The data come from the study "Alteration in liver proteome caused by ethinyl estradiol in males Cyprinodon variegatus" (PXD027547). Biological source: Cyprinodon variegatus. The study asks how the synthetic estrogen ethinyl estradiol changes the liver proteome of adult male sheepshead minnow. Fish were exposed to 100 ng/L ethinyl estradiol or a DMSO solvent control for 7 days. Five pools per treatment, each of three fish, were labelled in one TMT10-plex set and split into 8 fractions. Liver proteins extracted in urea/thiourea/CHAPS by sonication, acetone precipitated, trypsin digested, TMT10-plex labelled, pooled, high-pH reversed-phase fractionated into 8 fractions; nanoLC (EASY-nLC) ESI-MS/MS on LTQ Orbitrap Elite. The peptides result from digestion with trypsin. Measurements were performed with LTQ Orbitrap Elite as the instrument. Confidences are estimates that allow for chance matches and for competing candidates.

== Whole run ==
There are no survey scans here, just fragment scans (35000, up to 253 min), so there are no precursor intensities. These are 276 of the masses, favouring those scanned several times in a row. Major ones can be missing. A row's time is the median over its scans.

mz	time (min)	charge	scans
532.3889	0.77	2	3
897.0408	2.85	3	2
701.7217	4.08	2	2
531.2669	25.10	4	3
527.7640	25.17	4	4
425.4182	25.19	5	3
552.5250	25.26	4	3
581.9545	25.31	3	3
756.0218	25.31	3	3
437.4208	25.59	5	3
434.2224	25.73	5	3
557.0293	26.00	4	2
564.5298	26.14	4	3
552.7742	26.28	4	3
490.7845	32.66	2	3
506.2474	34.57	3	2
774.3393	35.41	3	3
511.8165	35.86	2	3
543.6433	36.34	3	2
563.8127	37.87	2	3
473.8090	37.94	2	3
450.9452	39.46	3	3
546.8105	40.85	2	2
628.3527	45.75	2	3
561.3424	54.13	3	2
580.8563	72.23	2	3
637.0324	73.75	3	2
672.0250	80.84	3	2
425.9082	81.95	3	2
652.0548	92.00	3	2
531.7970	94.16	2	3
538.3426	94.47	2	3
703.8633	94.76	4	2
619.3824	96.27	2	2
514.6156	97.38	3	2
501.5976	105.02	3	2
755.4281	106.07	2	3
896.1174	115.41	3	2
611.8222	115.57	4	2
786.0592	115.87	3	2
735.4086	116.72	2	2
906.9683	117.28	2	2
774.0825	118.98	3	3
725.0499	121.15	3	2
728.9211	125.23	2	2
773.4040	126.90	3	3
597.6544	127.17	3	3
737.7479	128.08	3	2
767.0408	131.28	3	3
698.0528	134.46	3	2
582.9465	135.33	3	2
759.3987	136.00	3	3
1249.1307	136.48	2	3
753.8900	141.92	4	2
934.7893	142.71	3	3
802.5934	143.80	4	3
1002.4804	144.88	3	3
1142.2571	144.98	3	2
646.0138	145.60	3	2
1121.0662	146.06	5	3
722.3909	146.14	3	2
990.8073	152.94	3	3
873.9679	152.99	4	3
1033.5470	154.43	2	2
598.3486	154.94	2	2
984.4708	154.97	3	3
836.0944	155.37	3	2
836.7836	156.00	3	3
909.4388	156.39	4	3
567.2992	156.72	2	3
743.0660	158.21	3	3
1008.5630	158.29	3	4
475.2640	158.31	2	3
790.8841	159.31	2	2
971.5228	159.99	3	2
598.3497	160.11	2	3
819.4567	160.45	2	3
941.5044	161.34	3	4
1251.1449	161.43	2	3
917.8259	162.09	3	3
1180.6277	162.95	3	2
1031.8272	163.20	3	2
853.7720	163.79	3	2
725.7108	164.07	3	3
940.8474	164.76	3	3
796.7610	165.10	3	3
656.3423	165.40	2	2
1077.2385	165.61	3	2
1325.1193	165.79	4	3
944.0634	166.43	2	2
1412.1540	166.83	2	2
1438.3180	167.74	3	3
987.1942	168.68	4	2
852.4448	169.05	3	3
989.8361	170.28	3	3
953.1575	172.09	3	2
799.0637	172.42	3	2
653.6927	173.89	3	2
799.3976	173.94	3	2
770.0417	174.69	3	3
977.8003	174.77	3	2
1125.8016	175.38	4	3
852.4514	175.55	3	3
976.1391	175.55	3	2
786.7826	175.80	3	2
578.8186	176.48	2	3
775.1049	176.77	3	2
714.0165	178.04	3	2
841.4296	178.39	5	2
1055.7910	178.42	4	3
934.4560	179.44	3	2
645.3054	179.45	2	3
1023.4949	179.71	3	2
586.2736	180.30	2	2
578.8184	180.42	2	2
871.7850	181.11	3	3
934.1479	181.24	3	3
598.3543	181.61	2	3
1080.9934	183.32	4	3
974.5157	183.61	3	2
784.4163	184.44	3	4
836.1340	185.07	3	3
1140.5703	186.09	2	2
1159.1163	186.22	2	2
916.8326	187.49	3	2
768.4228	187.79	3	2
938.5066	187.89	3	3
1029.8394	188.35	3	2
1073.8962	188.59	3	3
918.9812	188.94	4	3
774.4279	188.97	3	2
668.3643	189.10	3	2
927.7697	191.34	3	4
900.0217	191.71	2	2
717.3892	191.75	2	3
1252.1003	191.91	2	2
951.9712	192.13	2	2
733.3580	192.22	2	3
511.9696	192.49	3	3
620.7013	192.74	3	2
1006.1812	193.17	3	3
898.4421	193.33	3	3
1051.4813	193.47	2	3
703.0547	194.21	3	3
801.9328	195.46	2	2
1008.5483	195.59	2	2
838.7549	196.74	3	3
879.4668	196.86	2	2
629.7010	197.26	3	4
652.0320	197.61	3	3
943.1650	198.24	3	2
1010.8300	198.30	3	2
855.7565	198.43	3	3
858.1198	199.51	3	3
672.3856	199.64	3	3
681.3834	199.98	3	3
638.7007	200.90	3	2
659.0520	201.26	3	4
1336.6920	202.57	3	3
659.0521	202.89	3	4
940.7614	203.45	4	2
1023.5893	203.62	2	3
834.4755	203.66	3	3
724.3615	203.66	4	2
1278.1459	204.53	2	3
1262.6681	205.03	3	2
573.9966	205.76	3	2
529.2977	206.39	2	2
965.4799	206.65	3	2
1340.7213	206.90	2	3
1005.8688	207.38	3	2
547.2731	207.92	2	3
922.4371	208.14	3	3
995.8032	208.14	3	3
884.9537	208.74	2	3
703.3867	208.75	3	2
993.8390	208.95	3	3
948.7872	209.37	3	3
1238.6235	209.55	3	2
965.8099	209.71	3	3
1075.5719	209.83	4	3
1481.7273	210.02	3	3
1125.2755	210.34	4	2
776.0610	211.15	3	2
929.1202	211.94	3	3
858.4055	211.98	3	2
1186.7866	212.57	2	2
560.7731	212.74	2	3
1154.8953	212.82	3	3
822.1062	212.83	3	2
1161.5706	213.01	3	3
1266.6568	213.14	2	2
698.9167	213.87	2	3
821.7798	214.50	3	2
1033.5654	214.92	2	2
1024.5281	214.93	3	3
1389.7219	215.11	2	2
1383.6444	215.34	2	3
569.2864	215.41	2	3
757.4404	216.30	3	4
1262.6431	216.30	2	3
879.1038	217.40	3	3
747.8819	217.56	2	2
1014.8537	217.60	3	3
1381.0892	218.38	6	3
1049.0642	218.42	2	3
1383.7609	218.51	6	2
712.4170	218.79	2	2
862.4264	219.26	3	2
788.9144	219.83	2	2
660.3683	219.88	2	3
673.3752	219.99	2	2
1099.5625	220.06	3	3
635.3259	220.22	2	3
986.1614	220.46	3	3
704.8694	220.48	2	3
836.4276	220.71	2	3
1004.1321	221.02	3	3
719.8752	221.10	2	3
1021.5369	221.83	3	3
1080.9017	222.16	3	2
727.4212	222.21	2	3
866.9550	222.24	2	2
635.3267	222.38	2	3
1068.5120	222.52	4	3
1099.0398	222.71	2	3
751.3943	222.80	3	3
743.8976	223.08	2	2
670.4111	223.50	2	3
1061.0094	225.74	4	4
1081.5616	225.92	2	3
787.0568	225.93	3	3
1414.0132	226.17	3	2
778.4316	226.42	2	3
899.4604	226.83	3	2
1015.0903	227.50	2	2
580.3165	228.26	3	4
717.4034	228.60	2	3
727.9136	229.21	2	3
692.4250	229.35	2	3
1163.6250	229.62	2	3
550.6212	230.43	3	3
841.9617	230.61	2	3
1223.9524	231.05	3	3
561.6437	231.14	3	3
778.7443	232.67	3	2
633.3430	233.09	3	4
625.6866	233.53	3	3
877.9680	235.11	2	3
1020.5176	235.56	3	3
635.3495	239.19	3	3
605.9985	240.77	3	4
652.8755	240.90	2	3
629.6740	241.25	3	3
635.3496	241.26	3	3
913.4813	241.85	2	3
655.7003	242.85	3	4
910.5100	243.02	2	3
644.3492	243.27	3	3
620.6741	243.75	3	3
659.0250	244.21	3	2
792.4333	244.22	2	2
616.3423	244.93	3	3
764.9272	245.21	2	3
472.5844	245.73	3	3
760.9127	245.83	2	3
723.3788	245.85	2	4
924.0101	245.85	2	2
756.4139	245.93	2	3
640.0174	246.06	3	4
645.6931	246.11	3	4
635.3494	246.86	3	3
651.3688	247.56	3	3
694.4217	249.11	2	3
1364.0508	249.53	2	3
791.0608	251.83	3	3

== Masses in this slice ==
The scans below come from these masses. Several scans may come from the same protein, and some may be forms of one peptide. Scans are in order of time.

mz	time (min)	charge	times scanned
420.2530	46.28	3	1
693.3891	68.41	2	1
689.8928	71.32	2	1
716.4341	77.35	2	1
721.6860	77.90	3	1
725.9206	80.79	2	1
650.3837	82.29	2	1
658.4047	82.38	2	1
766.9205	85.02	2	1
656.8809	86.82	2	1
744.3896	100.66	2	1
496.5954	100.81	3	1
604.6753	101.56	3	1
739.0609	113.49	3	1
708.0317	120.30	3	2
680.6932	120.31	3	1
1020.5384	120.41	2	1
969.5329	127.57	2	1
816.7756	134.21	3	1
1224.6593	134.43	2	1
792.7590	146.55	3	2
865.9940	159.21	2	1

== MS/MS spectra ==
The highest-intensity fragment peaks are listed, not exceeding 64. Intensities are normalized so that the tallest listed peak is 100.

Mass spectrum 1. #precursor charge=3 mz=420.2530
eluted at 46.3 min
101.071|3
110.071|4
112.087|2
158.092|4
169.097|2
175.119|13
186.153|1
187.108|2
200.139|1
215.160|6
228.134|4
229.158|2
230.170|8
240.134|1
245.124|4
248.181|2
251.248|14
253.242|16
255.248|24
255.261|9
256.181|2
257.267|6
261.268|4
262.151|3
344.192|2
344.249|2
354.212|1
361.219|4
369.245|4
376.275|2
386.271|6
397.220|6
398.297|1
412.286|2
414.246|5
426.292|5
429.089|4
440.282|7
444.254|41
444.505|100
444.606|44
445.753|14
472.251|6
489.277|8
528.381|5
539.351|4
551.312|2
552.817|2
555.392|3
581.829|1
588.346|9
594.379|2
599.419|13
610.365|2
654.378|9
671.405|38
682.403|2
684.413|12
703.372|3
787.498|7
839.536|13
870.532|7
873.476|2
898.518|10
Sequence: [TMT6plex]-RAVDVQVSR [0.99]
From: Fatty acid synthase (A0A3Q2DYF7)
Assignments: 175.12: y1+; 262.15: y2+; 361.22: y3+; 489.28: y4+; 588.35: y5+; 703.37: y6+; 873.48: y8+; 386.27: b1+; 229.16: b2++; 671.41: b4+; 158.09: y1-NH3+; 245.12: y2-NH3+; 344.19: y3-NH3+; 472.25: y4-NH3+; 440.28: b2-NH3+; 539.35: b3-NH3+; 654.38: b4-NH3+; 528.38: a3+; 414.25: precursor-H2O+++; 101.07: Imm-Q; 112.09: Imm-R-NH3; 230.17: whole tag

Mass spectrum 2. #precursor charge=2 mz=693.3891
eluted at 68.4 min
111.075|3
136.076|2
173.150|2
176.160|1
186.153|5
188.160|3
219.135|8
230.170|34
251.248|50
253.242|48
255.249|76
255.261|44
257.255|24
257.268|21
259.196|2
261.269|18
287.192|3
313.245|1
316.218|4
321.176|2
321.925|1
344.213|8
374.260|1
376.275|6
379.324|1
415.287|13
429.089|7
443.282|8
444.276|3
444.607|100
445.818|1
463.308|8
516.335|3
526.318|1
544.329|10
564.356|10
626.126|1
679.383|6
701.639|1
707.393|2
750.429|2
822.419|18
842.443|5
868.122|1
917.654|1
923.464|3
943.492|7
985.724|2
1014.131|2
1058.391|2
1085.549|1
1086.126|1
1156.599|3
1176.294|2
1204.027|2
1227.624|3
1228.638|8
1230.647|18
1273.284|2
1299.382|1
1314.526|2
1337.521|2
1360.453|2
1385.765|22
Sequence: [TMT6plex]-GGVTYDTSK[TMT6plex] [0.99]
From: GDP-L-fucose synthase (A0A3Q2DU18)
Assignments: 376.28: y1+; 463.31: y2+; 564.36: y3+; 679.38: y4+; 842.44: y5+; 943.49: y6+; 287.19: b1+; 344.21: b2+; 443.28: b3+; 544.33: b4+; 707.39: b5+; 822.42: b6+; 923.46: b7+; 526.32: b4-H2O+; 259.20: a1+; 316.22: a2+; 415.29: a3+; 516.34: a4+; 1385.77: precursor+; 136.08: Imm-Y; 230.17: whole tag

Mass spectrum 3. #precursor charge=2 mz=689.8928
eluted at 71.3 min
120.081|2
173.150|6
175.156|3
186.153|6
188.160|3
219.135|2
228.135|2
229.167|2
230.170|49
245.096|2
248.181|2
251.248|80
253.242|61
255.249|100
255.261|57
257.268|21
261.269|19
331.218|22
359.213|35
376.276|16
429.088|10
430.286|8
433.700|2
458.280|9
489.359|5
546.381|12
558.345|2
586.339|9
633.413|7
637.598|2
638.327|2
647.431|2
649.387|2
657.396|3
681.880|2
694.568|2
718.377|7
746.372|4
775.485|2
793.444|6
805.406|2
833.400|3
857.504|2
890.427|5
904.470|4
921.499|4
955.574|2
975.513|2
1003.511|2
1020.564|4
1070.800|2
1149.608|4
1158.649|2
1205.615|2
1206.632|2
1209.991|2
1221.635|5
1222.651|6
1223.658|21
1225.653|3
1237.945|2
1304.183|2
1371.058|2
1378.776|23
Sequence: [TMT6plex]-EVQC[Carbamidomethyl]SGLK[TMT6plex] [0.99]
From: Complement component C7 (A0A3Q2E5W8)
Assignments: 376.28: y1+; 489.36: y2+; 546.38: y3+; 633.41: y4+; 793.44: y5+; 921.50: y6+; 1020.56: y7+; 359.21: b1+; 458.28: b2+; 586.34: b3+; 746.37: b4+; 833.40: b5+; 890.43: b6+; 1003.51: b7+; 904.47: y6-NH3+; 331.22: a1+; 430.29: a2+; 558.35: a3+; 718.38: a4+; 805.41: a5+; 975.51: a7+; 1378.78: precursor+; 230.17: whole tag

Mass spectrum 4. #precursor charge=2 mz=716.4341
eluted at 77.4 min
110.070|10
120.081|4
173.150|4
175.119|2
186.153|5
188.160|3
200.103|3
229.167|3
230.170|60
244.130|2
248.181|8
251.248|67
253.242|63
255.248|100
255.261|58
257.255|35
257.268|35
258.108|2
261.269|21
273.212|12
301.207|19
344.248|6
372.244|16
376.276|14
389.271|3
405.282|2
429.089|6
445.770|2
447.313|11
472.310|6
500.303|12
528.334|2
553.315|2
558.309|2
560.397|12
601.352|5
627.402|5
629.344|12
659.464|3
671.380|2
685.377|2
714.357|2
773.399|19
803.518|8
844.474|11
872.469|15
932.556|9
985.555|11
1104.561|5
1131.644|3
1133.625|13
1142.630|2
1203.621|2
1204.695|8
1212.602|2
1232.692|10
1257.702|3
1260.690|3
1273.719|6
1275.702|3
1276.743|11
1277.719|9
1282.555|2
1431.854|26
Sequence: [TMT6plex]-AAQESGVLAK[TMT6plex] [0.99]
From: acetyl-CoA C-acetyltransferase (A0A3Q2DB27)
Assignments: 376.28: y1+; 447.31: y2+; 560.40: y3+; 659.46: y4+; 803.52: y6+; 932.56: y7+; 301.21: b1+; 372.24: b2+; 500.30: b3+; 629.34: b4+; 773.40: b6+; 872.47: b7+; 985.56: b8+; 273.21: a1+; 344.25: a2+; 472.31: a3+; 601.35: a4+; 844.47: a7+; 1431.85: precursor+; 244.13: SGV internal; 230.17: whole tag

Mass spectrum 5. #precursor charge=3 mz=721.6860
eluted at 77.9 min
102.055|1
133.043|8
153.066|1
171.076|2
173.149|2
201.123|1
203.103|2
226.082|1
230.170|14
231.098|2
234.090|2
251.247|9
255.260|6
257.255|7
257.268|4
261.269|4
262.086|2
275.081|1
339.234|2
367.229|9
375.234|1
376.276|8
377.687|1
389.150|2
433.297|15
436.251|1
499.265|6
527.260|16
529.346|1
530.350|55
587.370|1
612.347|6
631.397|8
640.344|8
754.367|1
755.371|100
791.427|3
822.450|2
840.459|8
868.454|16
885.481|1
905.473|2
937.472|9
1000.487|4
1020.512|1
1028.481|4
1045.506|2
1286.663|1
Sequence: [TMT6plex]-HC[Carbamidomethyl]LDIC[Carbamidomethyl]TENC[Carbamidomethyl]TPGK[TMT6plex] [0.99]
From: Fatty acid synthase (A0A3Q2DYF7)
Assignments: 376.28: y1+; 433.30: y2+; 530.35: y3+; 631.40: y4+; 791.43: y5+; 905.47: y6+; 367.23: b1+; 527.26: b2+; 640.34: b3+; 755.37: b4+; 868.45: b5+; 1028.48: b6+; 339.23: a1+; 499.27: a2+; 612.35: a3+; 840.46: a5+; 1000.49: a6+; 203.10: TE-CO internal; 231.10: TE internal; 234.09: C[Carbamidomethyl]T-CO internal; 262.09: C[Carbamidomethyl]T internal; 275.08: NC[Carbamidomethyl] internal; 389.15: C[Carbamidomethyl]LD internal; 102.06: Imm-E; 133.04: Imm-C(cam); 230.17: whole tag

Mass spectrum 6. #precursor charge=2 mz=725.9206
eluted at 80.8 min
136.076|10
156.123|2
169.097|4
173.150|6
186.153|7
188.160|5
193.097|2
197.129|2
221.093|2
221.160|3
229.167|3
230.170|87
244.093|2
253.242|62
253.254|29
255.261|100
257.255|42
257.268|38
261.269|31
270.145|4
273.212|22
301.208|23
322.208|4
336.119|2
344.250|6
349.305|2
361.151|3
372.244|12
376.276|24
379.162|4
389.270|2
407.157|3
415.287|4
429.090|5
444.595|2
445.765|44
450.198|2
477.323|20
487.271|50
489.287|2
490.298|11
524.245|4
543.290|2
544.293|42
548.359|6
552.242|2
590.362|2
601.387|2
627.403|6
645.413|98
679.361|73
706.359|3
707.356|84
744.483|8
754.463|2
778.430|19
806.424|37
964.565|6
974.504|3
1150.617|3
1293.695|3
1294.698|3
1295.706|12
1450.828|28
Sequence: [TMT6plex]-AADGYVPATK[TMT6plex] [0.99]
From: Fatty acid synthase (A0A3Q2DYF7)
Assignments: 376.28: y1+; 477.32: y2+; 548.36: y3+; 645.41: y4+; 744.48: y5+; 964.57: y7+; 301.21: b1+; 372.24: b2+; 487.27: b3+; 544.29: b4+; 707.36: b5+; 806.42: b6+; 627.40: y4-H2O+; 445.77: y6-NH3++; 273.21: a1+; 344.25: a2+; 679.36: a5+; 778.43: a6+; 1450.83: precursor+; 169.10: PA internal; 193.10: GY-CO internal; 197.13: VP internal; 221.09: GY internal; 244.09: ADG internal; 270.15: PAT internal; 336.12: DGY internal; 407.16: ADGY internal; 136.08: Imm-Y; 230.17: whole tag

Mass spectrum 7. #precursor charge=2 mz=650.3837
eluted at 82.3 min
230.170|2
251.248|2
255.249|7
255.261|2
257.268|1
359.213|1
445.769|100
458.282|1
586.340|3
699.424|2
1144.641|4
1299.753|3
Sequence: [TMT6plex]-EVQLVQAAGR [0.80]
From: Fatty acid synthase (A0A3Q2DYF7), if the peptide is right
Assignments: 359.21: b1+; 458.28: b2+; 586.34: b3+; 699.42: b4+; 1299.75: precursor+; 230.17: whole tag

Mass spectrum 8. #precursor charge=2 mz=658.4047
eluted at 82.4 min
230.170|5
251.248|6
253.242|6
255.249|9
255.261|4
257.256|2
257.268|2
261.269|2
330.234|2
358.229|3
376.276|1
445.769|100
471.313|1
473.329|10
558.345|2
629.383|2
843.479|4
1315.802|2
Sequence: [TMT6plex]-QLSAVDPK[TMT6plex] [0.99]
From: Glyoxalase domain-containing protein 4 (A0A3Q2G1X4)
Assignments: 376.28: y1+; 473.33: y2+; 358.23: b1+; 471.31: b2+; 558.35: b3+; 629.38: b4+; 843.48: b6+; 330.23: a1+; 1315.80: precursor+; 230.17: whole tag

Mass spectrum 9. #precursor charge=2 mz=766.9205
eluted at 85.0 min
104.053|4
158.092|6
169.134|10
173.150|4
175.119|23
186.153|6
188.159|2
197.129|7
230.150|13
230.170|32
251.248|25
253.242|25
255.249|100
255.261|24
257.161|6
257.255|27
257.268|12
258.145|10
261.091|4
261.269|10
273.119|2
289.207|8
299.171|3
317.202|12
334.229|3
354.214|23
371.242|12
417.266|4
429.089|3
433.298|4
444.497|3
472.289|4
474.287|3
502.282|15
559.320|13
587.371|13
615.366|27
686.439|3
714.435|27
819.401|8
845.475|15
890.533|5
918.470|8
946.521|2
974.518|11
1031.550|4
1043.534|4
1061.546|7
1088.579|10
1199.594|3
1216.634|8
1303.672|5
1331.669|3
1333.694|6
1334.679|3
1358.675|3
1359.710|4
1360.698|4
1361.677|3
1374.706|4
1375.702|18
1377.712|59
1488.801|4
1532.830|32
Sequence: [TMT6plex]-SQGIVMESTPVR [0.99]
From: Fatty acid synthase (A0A3Q2DYF7)
Assignments: 175.12: y1+; 371.24: y3+; 472.29: y4+; 559.32: y5+; 819.40: y7+; 918.47: y8+; 1031.55: y9+; 1088.58: y10+; 1216.63: y11+; 317.20: b1+; 502.28: b3+; 615.37: b4+; 714.44: b5+; 845.48: b6+; 974.52: b7+; 1061.55: b8+; 158.09: y1-NH3+; 257.16: y2-NH3+; 354.21: y3-NH3+; 1043.53: b8-H2O+; 289.21: a1+; 417.27: a2+; 474.29: a3+; 587.37: a4+; 686.44: a5+; 946.52: a7+; 1532.83: precursor+; 299.17: QGI internal; 104.05: Imm-M; 230.17: whole tag

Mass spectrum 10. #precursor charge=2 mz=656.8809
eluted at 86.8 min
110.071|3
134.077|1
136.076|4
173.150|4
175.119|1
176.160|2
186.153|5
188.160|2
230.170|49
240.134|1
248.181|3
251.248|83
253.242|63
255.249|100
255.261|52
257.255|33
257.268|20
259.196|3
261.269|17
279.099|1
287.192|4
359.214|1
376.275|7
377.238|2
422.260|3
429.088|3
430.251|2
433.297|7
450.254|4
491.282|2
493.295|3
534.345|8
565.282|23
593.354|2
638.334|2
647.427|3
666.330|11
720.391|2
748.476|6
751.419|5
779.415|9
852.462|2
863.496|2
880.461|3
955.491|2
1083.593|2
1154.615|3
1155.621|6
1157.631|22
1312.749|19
Sequence: [TMT6plex]-GYDTLTGK[TMT6plex] [0.99]
From: Complement component C7 (A0A3Q2E5W8)
Assignments: 376.28: y1+; 433.30: y2+; 534.35: y3+; 647.43: y4+; 748.48: y5+; 863.50: y6+; 287.19: b1+; 450.25: b2+; 565.28: b3+; 666.33: b4+; 779.42: b5+; 880.46: b6+; 259.20: a1+; 422.26: a2+; 638.33: a4+; 751.42: a5+; 852.46: a6+; 1312.75: precursor+; 136.08: Imm-Y; 230.17: whole tag

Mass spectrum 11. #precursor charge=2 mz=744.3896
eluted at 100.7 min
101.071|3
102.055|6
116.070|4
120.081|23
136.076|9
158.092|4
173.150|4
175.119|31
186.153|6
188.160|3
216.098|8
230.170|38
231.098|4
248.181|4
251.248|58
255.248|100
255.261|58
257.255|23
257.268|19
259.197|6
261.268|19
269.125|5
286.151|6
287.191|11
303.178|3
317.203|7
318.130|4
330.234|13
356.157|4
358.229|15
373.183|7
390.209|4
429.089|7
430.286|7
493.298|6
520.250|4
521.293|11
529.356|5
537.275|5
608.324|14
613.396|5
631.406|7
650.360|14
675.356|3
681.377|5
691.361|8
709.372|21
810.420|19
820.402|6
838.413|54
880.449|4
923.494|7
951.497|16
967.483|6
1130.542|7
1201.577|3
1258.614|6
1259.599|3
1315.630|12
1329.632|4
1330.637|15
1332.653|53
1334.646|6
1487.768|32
Sequence: [TMT6plex]-GAYSTELFSQR [0.99]
From: Arylsulfatase B (A0A3Q2CYZ2)
Assignments: 175.12: y1+; 303.18: y2+; 390.21: y3+; 537.28: y4+; 650.36: y5+; 880.45: y7+; 967.48: y8+; 1130.54: y9+; 1201.58: y10+; 287.19: b1+; 358.23: b2+; 521.29: b3+; 608.32: b4+; 709.37: b5+; 838.41: b6+; 951.50: b7+; 158.09: y1-NH3+; 286.15: y2-NH3+; 373.18: y3-NH3+; 520.25: y4-NH3+; 691.36: b5-H2O+; 820.40: b6-H2O+; 259.20: a1+; 330.23: a2+; 493.30: a3+; 681.38: a5+; 810.42: a6+; 1487.77: precursor+; 318.13: STE internal; 101.07: Imm-Q; 102.06: Imm-E; 120.08: Imm-F; 136.08: Imm-Y; 230.17: whole tag

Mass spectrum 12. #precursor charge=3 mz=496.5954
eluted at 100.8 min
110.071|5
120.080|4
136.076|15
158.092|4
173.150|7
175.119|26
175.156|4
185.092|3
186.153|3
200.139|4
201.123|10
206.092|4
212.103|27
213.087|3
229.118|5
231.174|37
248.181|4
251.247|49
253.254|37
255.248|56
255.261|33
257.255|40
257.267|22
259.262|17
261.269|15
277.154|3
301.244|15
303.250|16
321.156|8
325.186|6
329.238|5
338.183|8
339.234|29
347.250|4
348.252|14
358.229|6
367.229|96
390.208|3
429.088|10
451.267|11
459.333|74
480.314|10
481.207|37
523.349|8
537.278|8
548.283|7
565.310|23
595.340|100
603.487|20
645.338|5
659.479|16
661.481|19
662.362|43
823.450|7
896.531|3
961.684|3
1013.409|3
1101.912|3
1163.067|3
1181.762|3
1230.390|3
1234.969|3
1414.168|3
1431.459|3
The same neutral mass as scan 11, in a different charge state and at about the same time. Shared peaks include scan 11's b2+, y1+, y3+ and y4+.
Sequence: [TMT6plex]-GAYSTELFSQR [0.90]
From: Arylsulfatase B (A0A3Q2CYZ2)
Assignments: 175.12: y1+; 390.21: y3+; 537.28: y4+; 358.23: b2+; 158.09: y1-NH3+; 120.08: Imm-F; 136.08: Imm-Y

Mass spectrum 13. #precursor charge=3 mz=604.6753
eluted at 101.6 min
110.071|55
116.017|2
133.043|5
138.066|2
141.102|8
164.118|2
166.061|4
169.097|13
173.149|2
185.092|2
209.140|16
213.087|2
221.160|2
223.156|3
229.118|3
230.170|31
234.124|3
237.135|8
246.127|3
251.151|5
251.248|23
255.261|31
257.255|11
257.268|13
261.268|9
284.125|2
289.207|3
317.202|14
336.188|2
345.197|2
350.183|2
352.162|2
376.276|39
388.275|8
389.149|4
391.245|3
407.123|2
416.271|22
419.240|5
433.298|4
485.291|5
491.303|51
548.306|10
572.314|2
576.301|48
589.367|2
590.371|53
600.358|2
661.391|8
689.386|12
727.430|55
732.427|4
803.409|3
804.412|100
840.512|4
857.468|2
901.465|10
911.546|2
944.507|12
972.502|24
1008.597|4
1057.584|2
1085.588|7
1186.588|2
Sequence: [TMT6plex]-SVC[Carbamidomethyl]IDPAIHVDK[TMT6plex] [0.99]
From: Fatty acid synthase (A0A3Q2DYF7)
Assignments: 376.28: y1+; 491.30: y2+; 590.37: y3+; 727.43: y4+; 840.51: y5+; 911.55: y6+; 1008.60: y7+; 317.20: b1+; 416.27: b2+; 576.30: b3+; 689.39: b4+; 804.41: b5+; 901.47: b6+; 972.50: b7+; 1085.59: b8+; 289.21: a1+; 388.28: a2+; 548.31: a3+; 661.39: a4+; 944.51: a7+; 1057.58: a8+; 141.10: PA-CO internal; 169.10: PA internal; 185.09: DP-CO internal; 209.14: HV-CO internal; 213.09: DP internal; 223.16: IH-CO internal; 229.12: ID internal; 237.14: HV internal; 251.15: IH internal; 284.13: DPA internal; 352.16: HVD internal; 389.15: C[Carbamidomethyl]ID internal; 419.24: PAIH internal; 110.07: Imm-H; 133.04: Imm-C(cam); 230.17: whole tag

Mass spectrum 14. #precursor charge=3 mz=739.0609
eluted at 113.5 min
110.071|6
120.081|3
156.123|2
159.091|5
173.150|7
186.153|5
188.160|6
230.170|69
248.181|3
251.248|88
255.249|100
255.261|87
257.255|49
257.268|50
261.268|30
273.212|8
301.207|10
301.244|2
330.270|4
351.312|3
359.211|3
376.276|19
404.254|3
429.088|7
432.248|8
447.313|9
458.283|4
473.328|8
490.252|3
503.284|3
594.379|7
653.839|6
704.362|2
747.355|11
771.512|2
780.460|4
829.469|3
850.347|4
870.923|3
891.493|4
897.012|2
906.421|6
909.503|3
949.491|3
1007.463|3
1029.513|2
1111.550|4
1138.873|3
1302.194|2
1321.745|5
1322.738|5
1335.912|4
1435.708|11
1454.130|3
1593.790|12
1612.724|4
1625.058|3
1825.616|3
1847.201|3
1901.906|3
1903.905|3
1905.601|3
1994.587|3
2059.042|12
Sequence: [TMT6plex]-AMAEDK[TMT6plex]SDEWFAK[TMT6plex] [0.99]
From: Glyoxalase domain-containing protein 4 (A0A3Q2G1X4)
Assignments: 376.28: y1+; 447.31: y2+; 594.38: y3+; 780.46: y4+; 909.50: y5+; 301.21: b1+; 432.25: b2+; 503.28: b3+; 747.36: b5+; 653.84: b8++; 1435.71: b9+; 891.49: y5-H2O+; 273.21: a1+; 404.25: a2+; 120.08: Imm-F; 159.09: Imm-W; 230.17: whole tag

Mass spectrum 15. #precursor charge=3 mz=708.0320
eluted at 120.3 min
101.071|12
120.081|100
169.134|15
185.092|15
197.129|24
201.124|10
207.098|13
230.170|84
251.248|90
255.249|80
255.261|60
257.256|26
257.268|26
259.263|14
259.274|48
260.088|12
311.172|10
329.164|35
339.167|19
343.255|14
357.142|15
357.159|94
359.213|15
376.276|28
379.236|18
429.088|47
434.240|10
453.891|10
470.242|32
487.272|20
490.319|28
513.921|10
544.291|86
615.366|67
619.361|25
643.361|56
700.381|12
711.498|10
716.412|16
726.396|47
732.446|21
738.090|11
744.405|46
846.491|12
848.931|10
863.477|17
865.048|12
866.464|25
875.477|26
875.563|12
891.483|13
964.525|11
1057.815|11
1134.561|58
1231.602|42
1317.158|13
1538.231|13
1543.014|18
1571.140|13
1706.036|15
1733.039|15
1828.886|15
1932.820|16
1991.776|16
Sequence: [TMT6plex]-EQGVTFPSGDMQQTLVR [0.99]
From: Fatty acid synthase (A0A3Q2DYF7)
Assignments: 875.48: y7+; 1134.56: y10+; 1231.60: y11+; 359.21: b1+; 487.27: b2+; 544.29: b3+; 643.36: b4+; 744.41: b5+; 891.48: b6+; 470.24: b2-NH3+; 726.40: b5-H2O+; 615.37: a4+; 716.41: a5+; 863.48: a6+; 260.09: SGD internal; 357.14: PSGD internal; 101.07: Imm-Q; 120.08: Imm-F; 230.17: whole tag

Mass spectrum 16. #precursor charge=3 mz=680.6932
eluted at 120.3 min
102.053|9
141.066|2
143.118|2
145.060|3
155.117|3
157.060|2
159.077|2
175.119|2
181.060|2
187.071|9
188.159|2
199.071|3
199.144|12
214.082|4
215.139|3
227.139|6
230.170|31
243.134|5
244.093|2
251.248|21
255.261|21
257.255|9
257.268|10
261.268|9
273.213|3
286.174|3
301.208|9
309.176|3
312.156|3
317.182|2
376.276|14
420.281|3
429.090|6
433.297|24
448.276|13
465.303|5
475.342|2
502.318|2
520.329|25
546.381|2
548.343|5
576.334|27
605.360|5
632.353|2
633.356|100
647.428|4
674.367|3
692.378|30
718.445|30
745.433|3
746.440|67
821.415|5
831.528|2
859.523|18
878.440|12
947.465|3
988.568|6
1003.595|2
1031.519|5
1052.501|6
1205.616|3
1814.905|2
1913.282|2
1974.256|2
Sequence: [TMT6plex]-AFQGILESSGEGDSGK[TMT6plex] [0.99]
From: Fatty acid synthase (A0A3Q2DYF7)
Assignments: 376.28: y1+; 433.30: y2+; 520.33: y3+; 692.38: y5+; 821.42: y6+; 878.44: y7+; 1052.50: y9+; 301.21: b1+; 448.28: b2+; 576.33: b3+; 633.36: b4+; 746.44: b5+; 859.52: b6+; 988.57: b7+; 502.32: y3-H2O+; 309.18: y4-H2O++; 674.37: y5-H2O+; 947.47: y8-H2O+; 273.21: a1+; 420.28: a2+; 548.34: a3+; 605.36: a4+; 718.45: a5+; 831.53: a6+; 145.06: SG internal; 159.08: GE-CO internal; 187.07: GE internal; 215.14: LE-CO internal; 243.13: LE internal; 244.09: GEG internal; 230.17: whole tag

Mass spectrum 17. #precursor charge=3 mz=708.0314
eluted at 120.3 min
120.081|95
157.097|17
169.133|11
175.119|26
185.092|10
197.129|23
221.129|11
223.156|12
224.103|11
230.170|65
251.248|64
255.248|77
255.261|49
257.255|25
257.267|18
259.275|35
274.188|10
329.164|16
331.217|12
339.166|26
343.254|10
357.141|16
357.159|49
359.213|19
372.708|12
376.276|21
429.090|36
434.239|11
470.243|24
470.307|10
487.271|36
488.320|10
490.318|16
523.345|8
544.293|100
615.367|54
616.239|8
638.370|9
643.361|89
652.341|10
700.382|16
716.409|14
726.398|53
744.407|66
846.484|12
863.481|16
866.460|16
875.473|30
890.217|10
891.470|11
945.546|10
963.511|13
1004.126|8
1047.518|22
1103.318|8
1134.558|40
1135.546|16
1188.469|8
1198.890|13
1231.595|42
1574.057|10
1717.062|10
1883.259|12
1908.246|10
The same precursor as scan 15 and at about the same time. The peaks in common include that scan's b1+, b2+, b3+, b4+, b5+, b6+, y7+ and y10+.
Sequence: [TMT6plex]-EQGVTFPSGDMQQTLVR [0.99]
From: Fatty acid synthase (A0A3Q2DYF7)
Assignments: 175.12: y1+; 274.19: y2+; 488.32: y4+; 875.47: y7+; 1047.52: y9+; 1134.56: y10+; 359.21: b1+; 487.27: b2+; 544.29: b3+; 643.36: b4+; 744.41: b5+; 891.47: b6+; 470.31: y4-H2O+; 470.24: b2-NH3+; 726.40: b5-H2O+; 331.22: a1+; 615.37: a4+; 716.41: a5+; 863.48: a6+; 157.10: GV internal; 185.09: PS internal; 357.14: PSGD internal; 616.24: PSGDMQ internal; 120.08: Imm-F; 230.17: whole tag

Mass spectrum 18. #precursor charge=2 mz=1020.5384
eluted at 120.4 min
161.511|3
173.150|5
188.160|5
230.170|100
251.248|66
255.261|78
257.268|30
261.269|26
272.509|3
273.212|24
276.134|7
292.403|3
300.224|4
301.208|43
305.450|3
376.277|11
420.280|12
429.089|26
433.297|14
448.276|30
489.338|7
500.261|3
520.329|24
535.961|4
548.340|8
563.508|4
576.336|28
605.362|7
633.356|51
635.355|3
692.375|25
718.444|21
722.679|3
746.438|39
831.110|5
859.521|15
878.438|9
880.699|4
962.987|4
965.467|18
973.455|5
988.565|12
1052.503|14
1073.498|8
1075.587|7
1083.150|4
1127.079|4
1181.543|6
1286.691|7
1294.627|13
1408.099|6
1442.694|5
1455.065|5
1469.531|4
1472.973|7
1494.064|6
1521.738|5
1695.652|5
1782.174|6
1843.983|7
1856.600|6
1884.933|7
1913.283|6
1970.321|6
The same neutral mass as scan 16, in a different charge state and at about the same time. The peaks in common include scan 16's b6+, b7+, y1+, y2+, y3+, y5+, y7+ and y9+.
Sequence: [TMT6plex]-AFQGILESSGEGDSGK[TMT6plex] [0.99]
From: Fatty acid synthase (A0A3Q2DYF7)
Assignments: 376.28: y1+; 433.30: y2+; 520.33: y3+; 635.36: y4+; 692.38: y5+; 878.44: y7+; 965.47: y8+; 1052.50: y9+; 1181.54: y10+; 1294.63: y11+; 301.21: b1+; 448.28: b2+; 576.34: b3+; 633.36: b4+; 746.44: b5+; 859.52: b6+; 988.57: b7+; 1075.59: b8+; 273.21: a1+; 420.28: a2+; 548.34: a3+; 605.36: a4+; 718.44: a5+; 276.13: FQ internal; 230.17: whole tag

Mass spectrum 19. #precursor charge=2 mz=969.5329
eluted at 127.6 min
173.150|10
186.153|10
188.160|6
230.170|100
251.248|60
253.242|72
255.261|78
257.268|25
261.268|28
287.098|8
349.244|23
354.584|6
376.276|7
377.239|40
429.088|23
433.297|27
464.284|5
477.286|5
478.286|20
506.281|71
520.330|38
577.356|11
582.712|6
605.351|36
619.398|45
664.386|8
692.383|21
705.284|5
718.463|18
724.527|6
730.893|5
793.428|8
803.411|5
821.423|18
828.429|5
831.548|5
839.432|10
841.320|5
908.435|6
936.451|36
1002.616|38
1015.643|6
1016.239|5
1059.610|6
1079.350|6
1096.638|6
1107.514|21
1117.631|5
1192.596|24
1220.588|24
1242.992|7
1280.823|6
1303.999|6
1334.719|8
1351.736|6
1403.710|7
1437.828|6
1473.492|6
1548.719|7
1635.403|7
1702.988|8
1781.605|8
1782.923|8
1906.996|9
Sequence: [TMT6plex]-FEVSEN[Deamidated]GNLVVSGK[TMT6plex] [0.99]
From: Fatty acid synthase (A0A3Q2DYF7)
Assignments: 376.28: y1+; 433.30: y2+; 520.33: y3+; 619.40: y4+; 718.46: y5+; 831.55: y6+; 1002.62: y8+; 1117.63: y9+; 377.24: b1+; 506.28: b2+; 605.35: b3+; 692.38: b4+; 821.42: b5+; 936.45: b6+; 1107.51: b8+; 1220.59: b9+; 803.41: b5-H2O+; 349.24: a1+; 478.29: a2+; 577.36: a3+; 664.39: a4+; 793.43: a5+; 287.10: N[Deamidated]GN internal; 230.17: whole tag

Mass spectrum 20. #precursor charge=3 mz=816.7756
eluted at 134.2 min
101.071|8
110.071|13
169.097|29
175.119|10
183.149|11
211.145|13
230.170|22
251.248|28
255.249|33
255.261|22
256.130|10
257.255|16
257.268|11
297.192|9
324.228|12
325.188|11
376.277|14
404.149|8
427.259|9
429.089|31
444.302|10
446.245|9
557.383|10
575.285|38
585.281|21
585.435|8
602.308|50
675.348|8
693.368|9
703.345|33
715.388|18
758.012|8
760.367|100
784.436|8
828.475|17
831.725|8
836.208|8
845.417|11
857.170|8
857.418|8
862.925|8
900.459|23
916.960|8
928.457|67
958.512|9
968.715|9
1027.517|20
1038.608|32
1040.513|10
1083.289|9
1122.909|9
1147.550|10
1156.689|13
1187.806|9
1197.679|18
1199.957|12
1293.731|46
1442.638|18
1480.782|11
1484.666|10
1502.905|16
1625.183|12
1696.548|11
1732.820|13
Sequence: [TMT6plex]-SEEQGPAVQPASPLLLPAVC[Carbamidomethyl]R [0.99]
From: Fatty acid synthase (A0A3Q2DYF7)
Assignments: 175.12: y1+; 602.31: y5+; 715.39: y6+; 828.48: y7+; 1038.61: y9+; 1293.73: y12+; 446.25: b2+; 575.29: b3+; 703.35: b4+; 760.37: b5+; 857.42: b6+; 928.46: b7+; 1027.52: b8+; 585.28: y5-NH3+; 675.35: a4+; 900.46: a7+; 169.10: PA internal; 183.15: PL-CO internal; 211.15: PL internal; 256.13: PAS internal; 324.23: PLL internal; 325.19: VQP internal; 101.07: Imm-Q; 230.17: whole tag

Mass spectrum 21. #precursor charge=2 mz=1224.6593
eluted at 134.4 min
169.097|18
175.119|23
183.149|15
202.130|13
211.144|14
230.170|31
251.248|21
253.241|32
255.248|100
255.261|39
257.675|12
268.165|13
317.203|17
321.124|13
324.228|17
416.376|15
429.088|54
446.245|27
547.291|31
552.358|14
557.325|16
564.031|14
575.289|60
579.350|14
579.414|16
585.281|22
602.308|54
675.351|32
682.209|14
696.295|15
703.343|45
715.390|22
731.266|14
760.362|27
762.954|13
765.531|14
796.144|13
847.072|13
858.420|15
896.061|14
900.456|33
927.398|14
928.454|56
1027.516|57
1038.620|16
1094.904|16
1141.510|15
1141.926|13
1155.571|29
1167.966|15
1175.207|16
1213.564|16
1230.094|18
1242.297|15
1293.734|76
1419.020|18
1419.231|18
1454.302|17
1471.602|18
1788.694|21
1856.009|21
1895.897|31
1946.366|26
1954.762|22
Same neutral mass as scan 20, in a different charge state and at about the same time. Shared peaks include that scan's b5+, b7+, b8+, y1+, y5+, y6+, y9+ and y12+.
Sequence: [TMT6plex]-SEEQGPAVQPASPLLLPAVC[Carbamidomethyl]R [0.99]
From: Fatty acid synthase (A0A3Q2DYF7)
Assignments: 175.12: y1+; 602.31: y5+; 715.39: y6+; 1038.62: y9+; 1293.73: y12+; 317.20: b1+; 446.25: b2+; 575.29: b3+; 703.34: b4+; 760.36: b5+; 928.45: b7+; 1027.52: b8+; 1155.57: b9+; 585.28: y5-NH3+; 1856.01: y18-H2O+; 547.29: a3+; 675.35: a4+; 900.46: a7+; 268.17: PAV internal; 324.23: PLL internal; 579.35: PASPLL internal; 230.17: whole tag

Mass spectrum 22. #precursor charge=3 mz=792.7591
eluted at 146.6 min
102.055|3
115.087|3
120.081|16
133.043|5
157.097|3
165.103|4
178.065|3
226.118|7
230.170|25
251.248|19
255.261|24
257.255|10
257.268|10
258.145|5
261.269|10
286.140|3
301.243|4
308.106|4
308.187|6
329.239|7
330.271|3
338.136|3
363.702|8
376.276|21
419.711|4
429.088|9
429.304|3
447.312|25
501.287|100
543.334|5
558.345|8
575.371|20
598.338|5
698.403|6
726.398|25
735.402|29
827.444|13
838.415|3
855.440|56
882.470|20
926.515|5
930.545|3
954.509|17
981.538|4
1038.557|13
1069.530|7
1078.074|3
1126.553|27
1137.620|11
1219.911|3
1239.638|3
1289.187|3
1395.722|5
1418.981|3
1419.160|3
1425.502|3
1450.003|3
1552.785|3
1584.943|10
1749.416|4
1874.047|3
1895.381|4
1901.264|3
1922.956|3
Sequence: [TMT6plex]-VGDPQEVN[Deamidated]GIVGVFC[Carbamidomethyl]QAK[TMT6plex] [0.99]
From: Fatty acid synthase (A0A3Q2DYF7)
Assignments: 376.28: y1+; 447.31: y2+; 575.37: y3+; 735.40: y4+; 882.47: y5+; 981.54: y6+; 1038.56: y7+; 1137.62: y8+; 329.24: b1+; 501.29: b3+; 598.34: b4+; 726.40: b5+; 855.44: b6+; 954.51: b7+; 1069.53: b8+; 1126.55: b9+; 1239.64: b10+; 1395.72: b12+; 429.30: y2-H2O+; 558.35: y3-NH3+; 838.42: b6-NH3+; 301.24: a1+; 698.40: a5+; 827.44: a6+; 926.52: a7+; 157.10: VG internal; 226.12: PQ internal; 286.14: N[Deamidated]GI internal; 308.11: FC[Carbamidomethyl] internal; 102.06: Imm-E; 120.08: Imm-F; 133.04: Imm-C(cam); 230.17: whole tag

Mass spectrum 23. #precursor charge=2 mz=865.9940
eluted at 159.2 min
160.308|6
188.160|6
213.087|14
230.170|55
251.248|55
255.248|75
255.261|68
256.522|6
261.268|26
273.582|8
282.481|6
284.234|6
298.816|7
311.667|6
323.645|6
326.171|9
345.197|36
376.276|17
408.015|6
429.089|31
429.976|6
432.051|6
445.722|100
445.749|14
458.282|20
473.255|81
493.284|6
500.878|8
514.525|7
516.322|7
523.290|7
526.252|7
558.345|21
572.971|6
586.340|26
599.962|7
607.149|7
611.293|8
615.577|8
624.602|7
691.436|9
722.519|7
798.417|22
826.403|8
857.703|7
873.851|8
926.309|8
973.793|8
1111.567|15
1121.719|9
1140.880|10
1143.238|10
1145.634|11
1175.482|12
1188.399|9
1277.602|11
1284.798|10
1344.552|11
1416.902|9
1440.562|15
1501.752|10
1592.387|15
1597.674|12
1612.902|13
Sequence: [TMT6plex]-DQLPDIEALMK[TMT6plex] [0.99]
From: Glyoxalase domain-containing protein 4 (A0A3Q2G1X4)
Assignments: 376.28: y1+; 691.44: y4+; 1145.63: y8+; 345.20: b1+; 473.26: b2+; 586.34: b3+; 798.42: b5+; 1111.57: b8+; 458.28: y6-H2O++; 558.35: a3+; 326.17: LPD internal; 526.25: PDIEA internal; 230.17: whole tag

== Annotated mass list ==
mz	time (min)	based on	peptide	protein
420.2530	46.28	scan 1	[TMT6plex]-RAVDVQVSR	Fatty acid synthase (A0A3Q2DYF7)
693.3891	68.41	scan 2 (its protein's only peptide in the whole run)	[TMT6plex]-GGVTYDTSK[TMT6plex]	GDP-L-fucose synthase (A0A3Q2DU18) (rests on one peptide)
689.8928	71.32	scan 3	[TMT6plex]-EVQC[Carbamidomethyl]SGLK[TMT6plex]	Complement component C7 (A0A3Q2E5W8)
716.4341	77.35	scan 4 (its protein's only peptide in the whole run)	[TMT6plex]-AAQESGVLAK[TMT6plex]	acetyl-CoA C-acetyltransferase (A0A3Q2DB27) (rests on one peptide)
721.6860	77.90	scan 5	[TMT6plex]-HC[Carbamidomethyl]LDIC[Carbamidomethyl]TENC[Carbamidomethyl]TPGK[TMT6plex]	Fatty acid synthase (A0A3Q2DYF7)
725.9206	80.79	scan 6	[TMT6plex]-AADGYVPATK[TMT6plex]	Fatty acid synthase (A0A3Q2DYF7)
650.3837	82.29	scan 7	[TMT6plex]-EVQLVQAAGR (uncertain)	Fatty acid synthase (A0A3Q2DYF7), if the peptide is right
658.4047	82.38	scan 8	[TMT6plex]-QLSAVDPK[TMT6plex]	Glyoxalase domain-containing protein 4 (A0A3Q2G1X4)
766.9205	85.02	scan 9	[TMT6plex]-SQGIVMESTPVR	Fatty acid synthase (A0A3Q2DYF7)
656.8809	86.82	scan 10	[TMT6plex]-GYDTLTGK[TMT6plex]	Complement component C7 (A0A3Q2E5W8)
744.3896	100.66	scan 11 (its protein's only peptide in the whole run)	[TMT6plex]-GAYSTELFSQR	Arylsulfatase B (A0A3Q2CYZ2) (rests on one peptide)
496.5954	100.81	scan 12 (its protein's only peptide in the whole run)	[TMT6plex]-GAYSTELFSQR	Arylsulfatase B (A0A3Q2CYZ2) (rests on one peptide)
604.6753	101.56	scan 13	[TMT6plex]-SVC[Carbamidomethyl]IDPAIHVDK[TMT6plex]	Fatty acid synthase (A0A3Q2DYF7)
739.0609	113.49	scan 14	[TMT6plex]-AMAEDK[TMT6plex]SDEWFAK[TMT6plex]	Glyoxalase domain-containing protein 4 (A0A3Q2G1X4)
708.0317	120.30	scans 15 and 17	[TMT6plex]-EQGVTFPSGDMQQTLVR	Fatty acid synthase (A0A3Q2DYF7)
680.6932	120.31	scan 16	[TMT6plex]-AFQGILESSGEGDSGK[TMT6plex]	Fatty acid synthase (A0A3Q2DYF7)
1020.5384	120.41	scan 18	[TMT6plex]-AFQGILESSGEGDSGK[TMT6plex]	Fatty acid synthase (A0A3Q2DYF7)
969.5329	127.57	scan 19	[TMT6plex]-FEVSEN[Deamidated]GNLVVSGK[TMT6plex]	Fatty acid synthase (A0A3Q2DYF7)
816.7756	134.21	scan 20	[TMT6plex]-SEEQGPAVQPASPLLLPAVC[Carbamidomethyl]R	Fatty acid synthase (A0A3Q2DYF7)
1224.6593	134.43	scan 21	[TMT6plex]-SEEQGPAVQPASPLLLPAVC[Carbamidomethyl]R	Fatty acid synthase (A0A3Q2DYF7)
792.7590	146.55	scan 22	[TMT6plex]-VGDPQEVN[Deamidated]GIVGVFC[Carbamidomethyl]QAK[TMT6plex]	Fatty acid synthase (A0A3Q2DYF7)
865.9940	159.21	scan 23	[TMT6plex]-DQLPDIEALMK[TMT6plex]	Glyoxalase domain-containing protein 4 (A0A3Q2G1X4)

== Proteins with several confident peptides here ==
- Scans 1, 5, 6, 9, 13, 15, 16, 17, 18, 19, 20, 21 and 22: 10 peptides of Fatty acid synthase (A0A3Q2DYF7). These scans cover residues 258-274, 299-316, 882-893, 924-937, 986-1001, 1036-1047, 1056-1064, 1212-1225, 1719-1739 and 2033-2042 of its 2085 residues. Scan 7 may belong here too.
- Scans 3 and 10: 2 peptides of Complement component C7 (A0A3Q2E5W8). These scans cover residues 90-97 and 362-369 of its 754 residues.
- Scans 8, 14 and 23: 3 peptides of Glyoxalase domain-containing protein 4 (A0A3Q2G1X4). These scans cover residues 209-219, 263-270 and 278-290 of its 298 residues.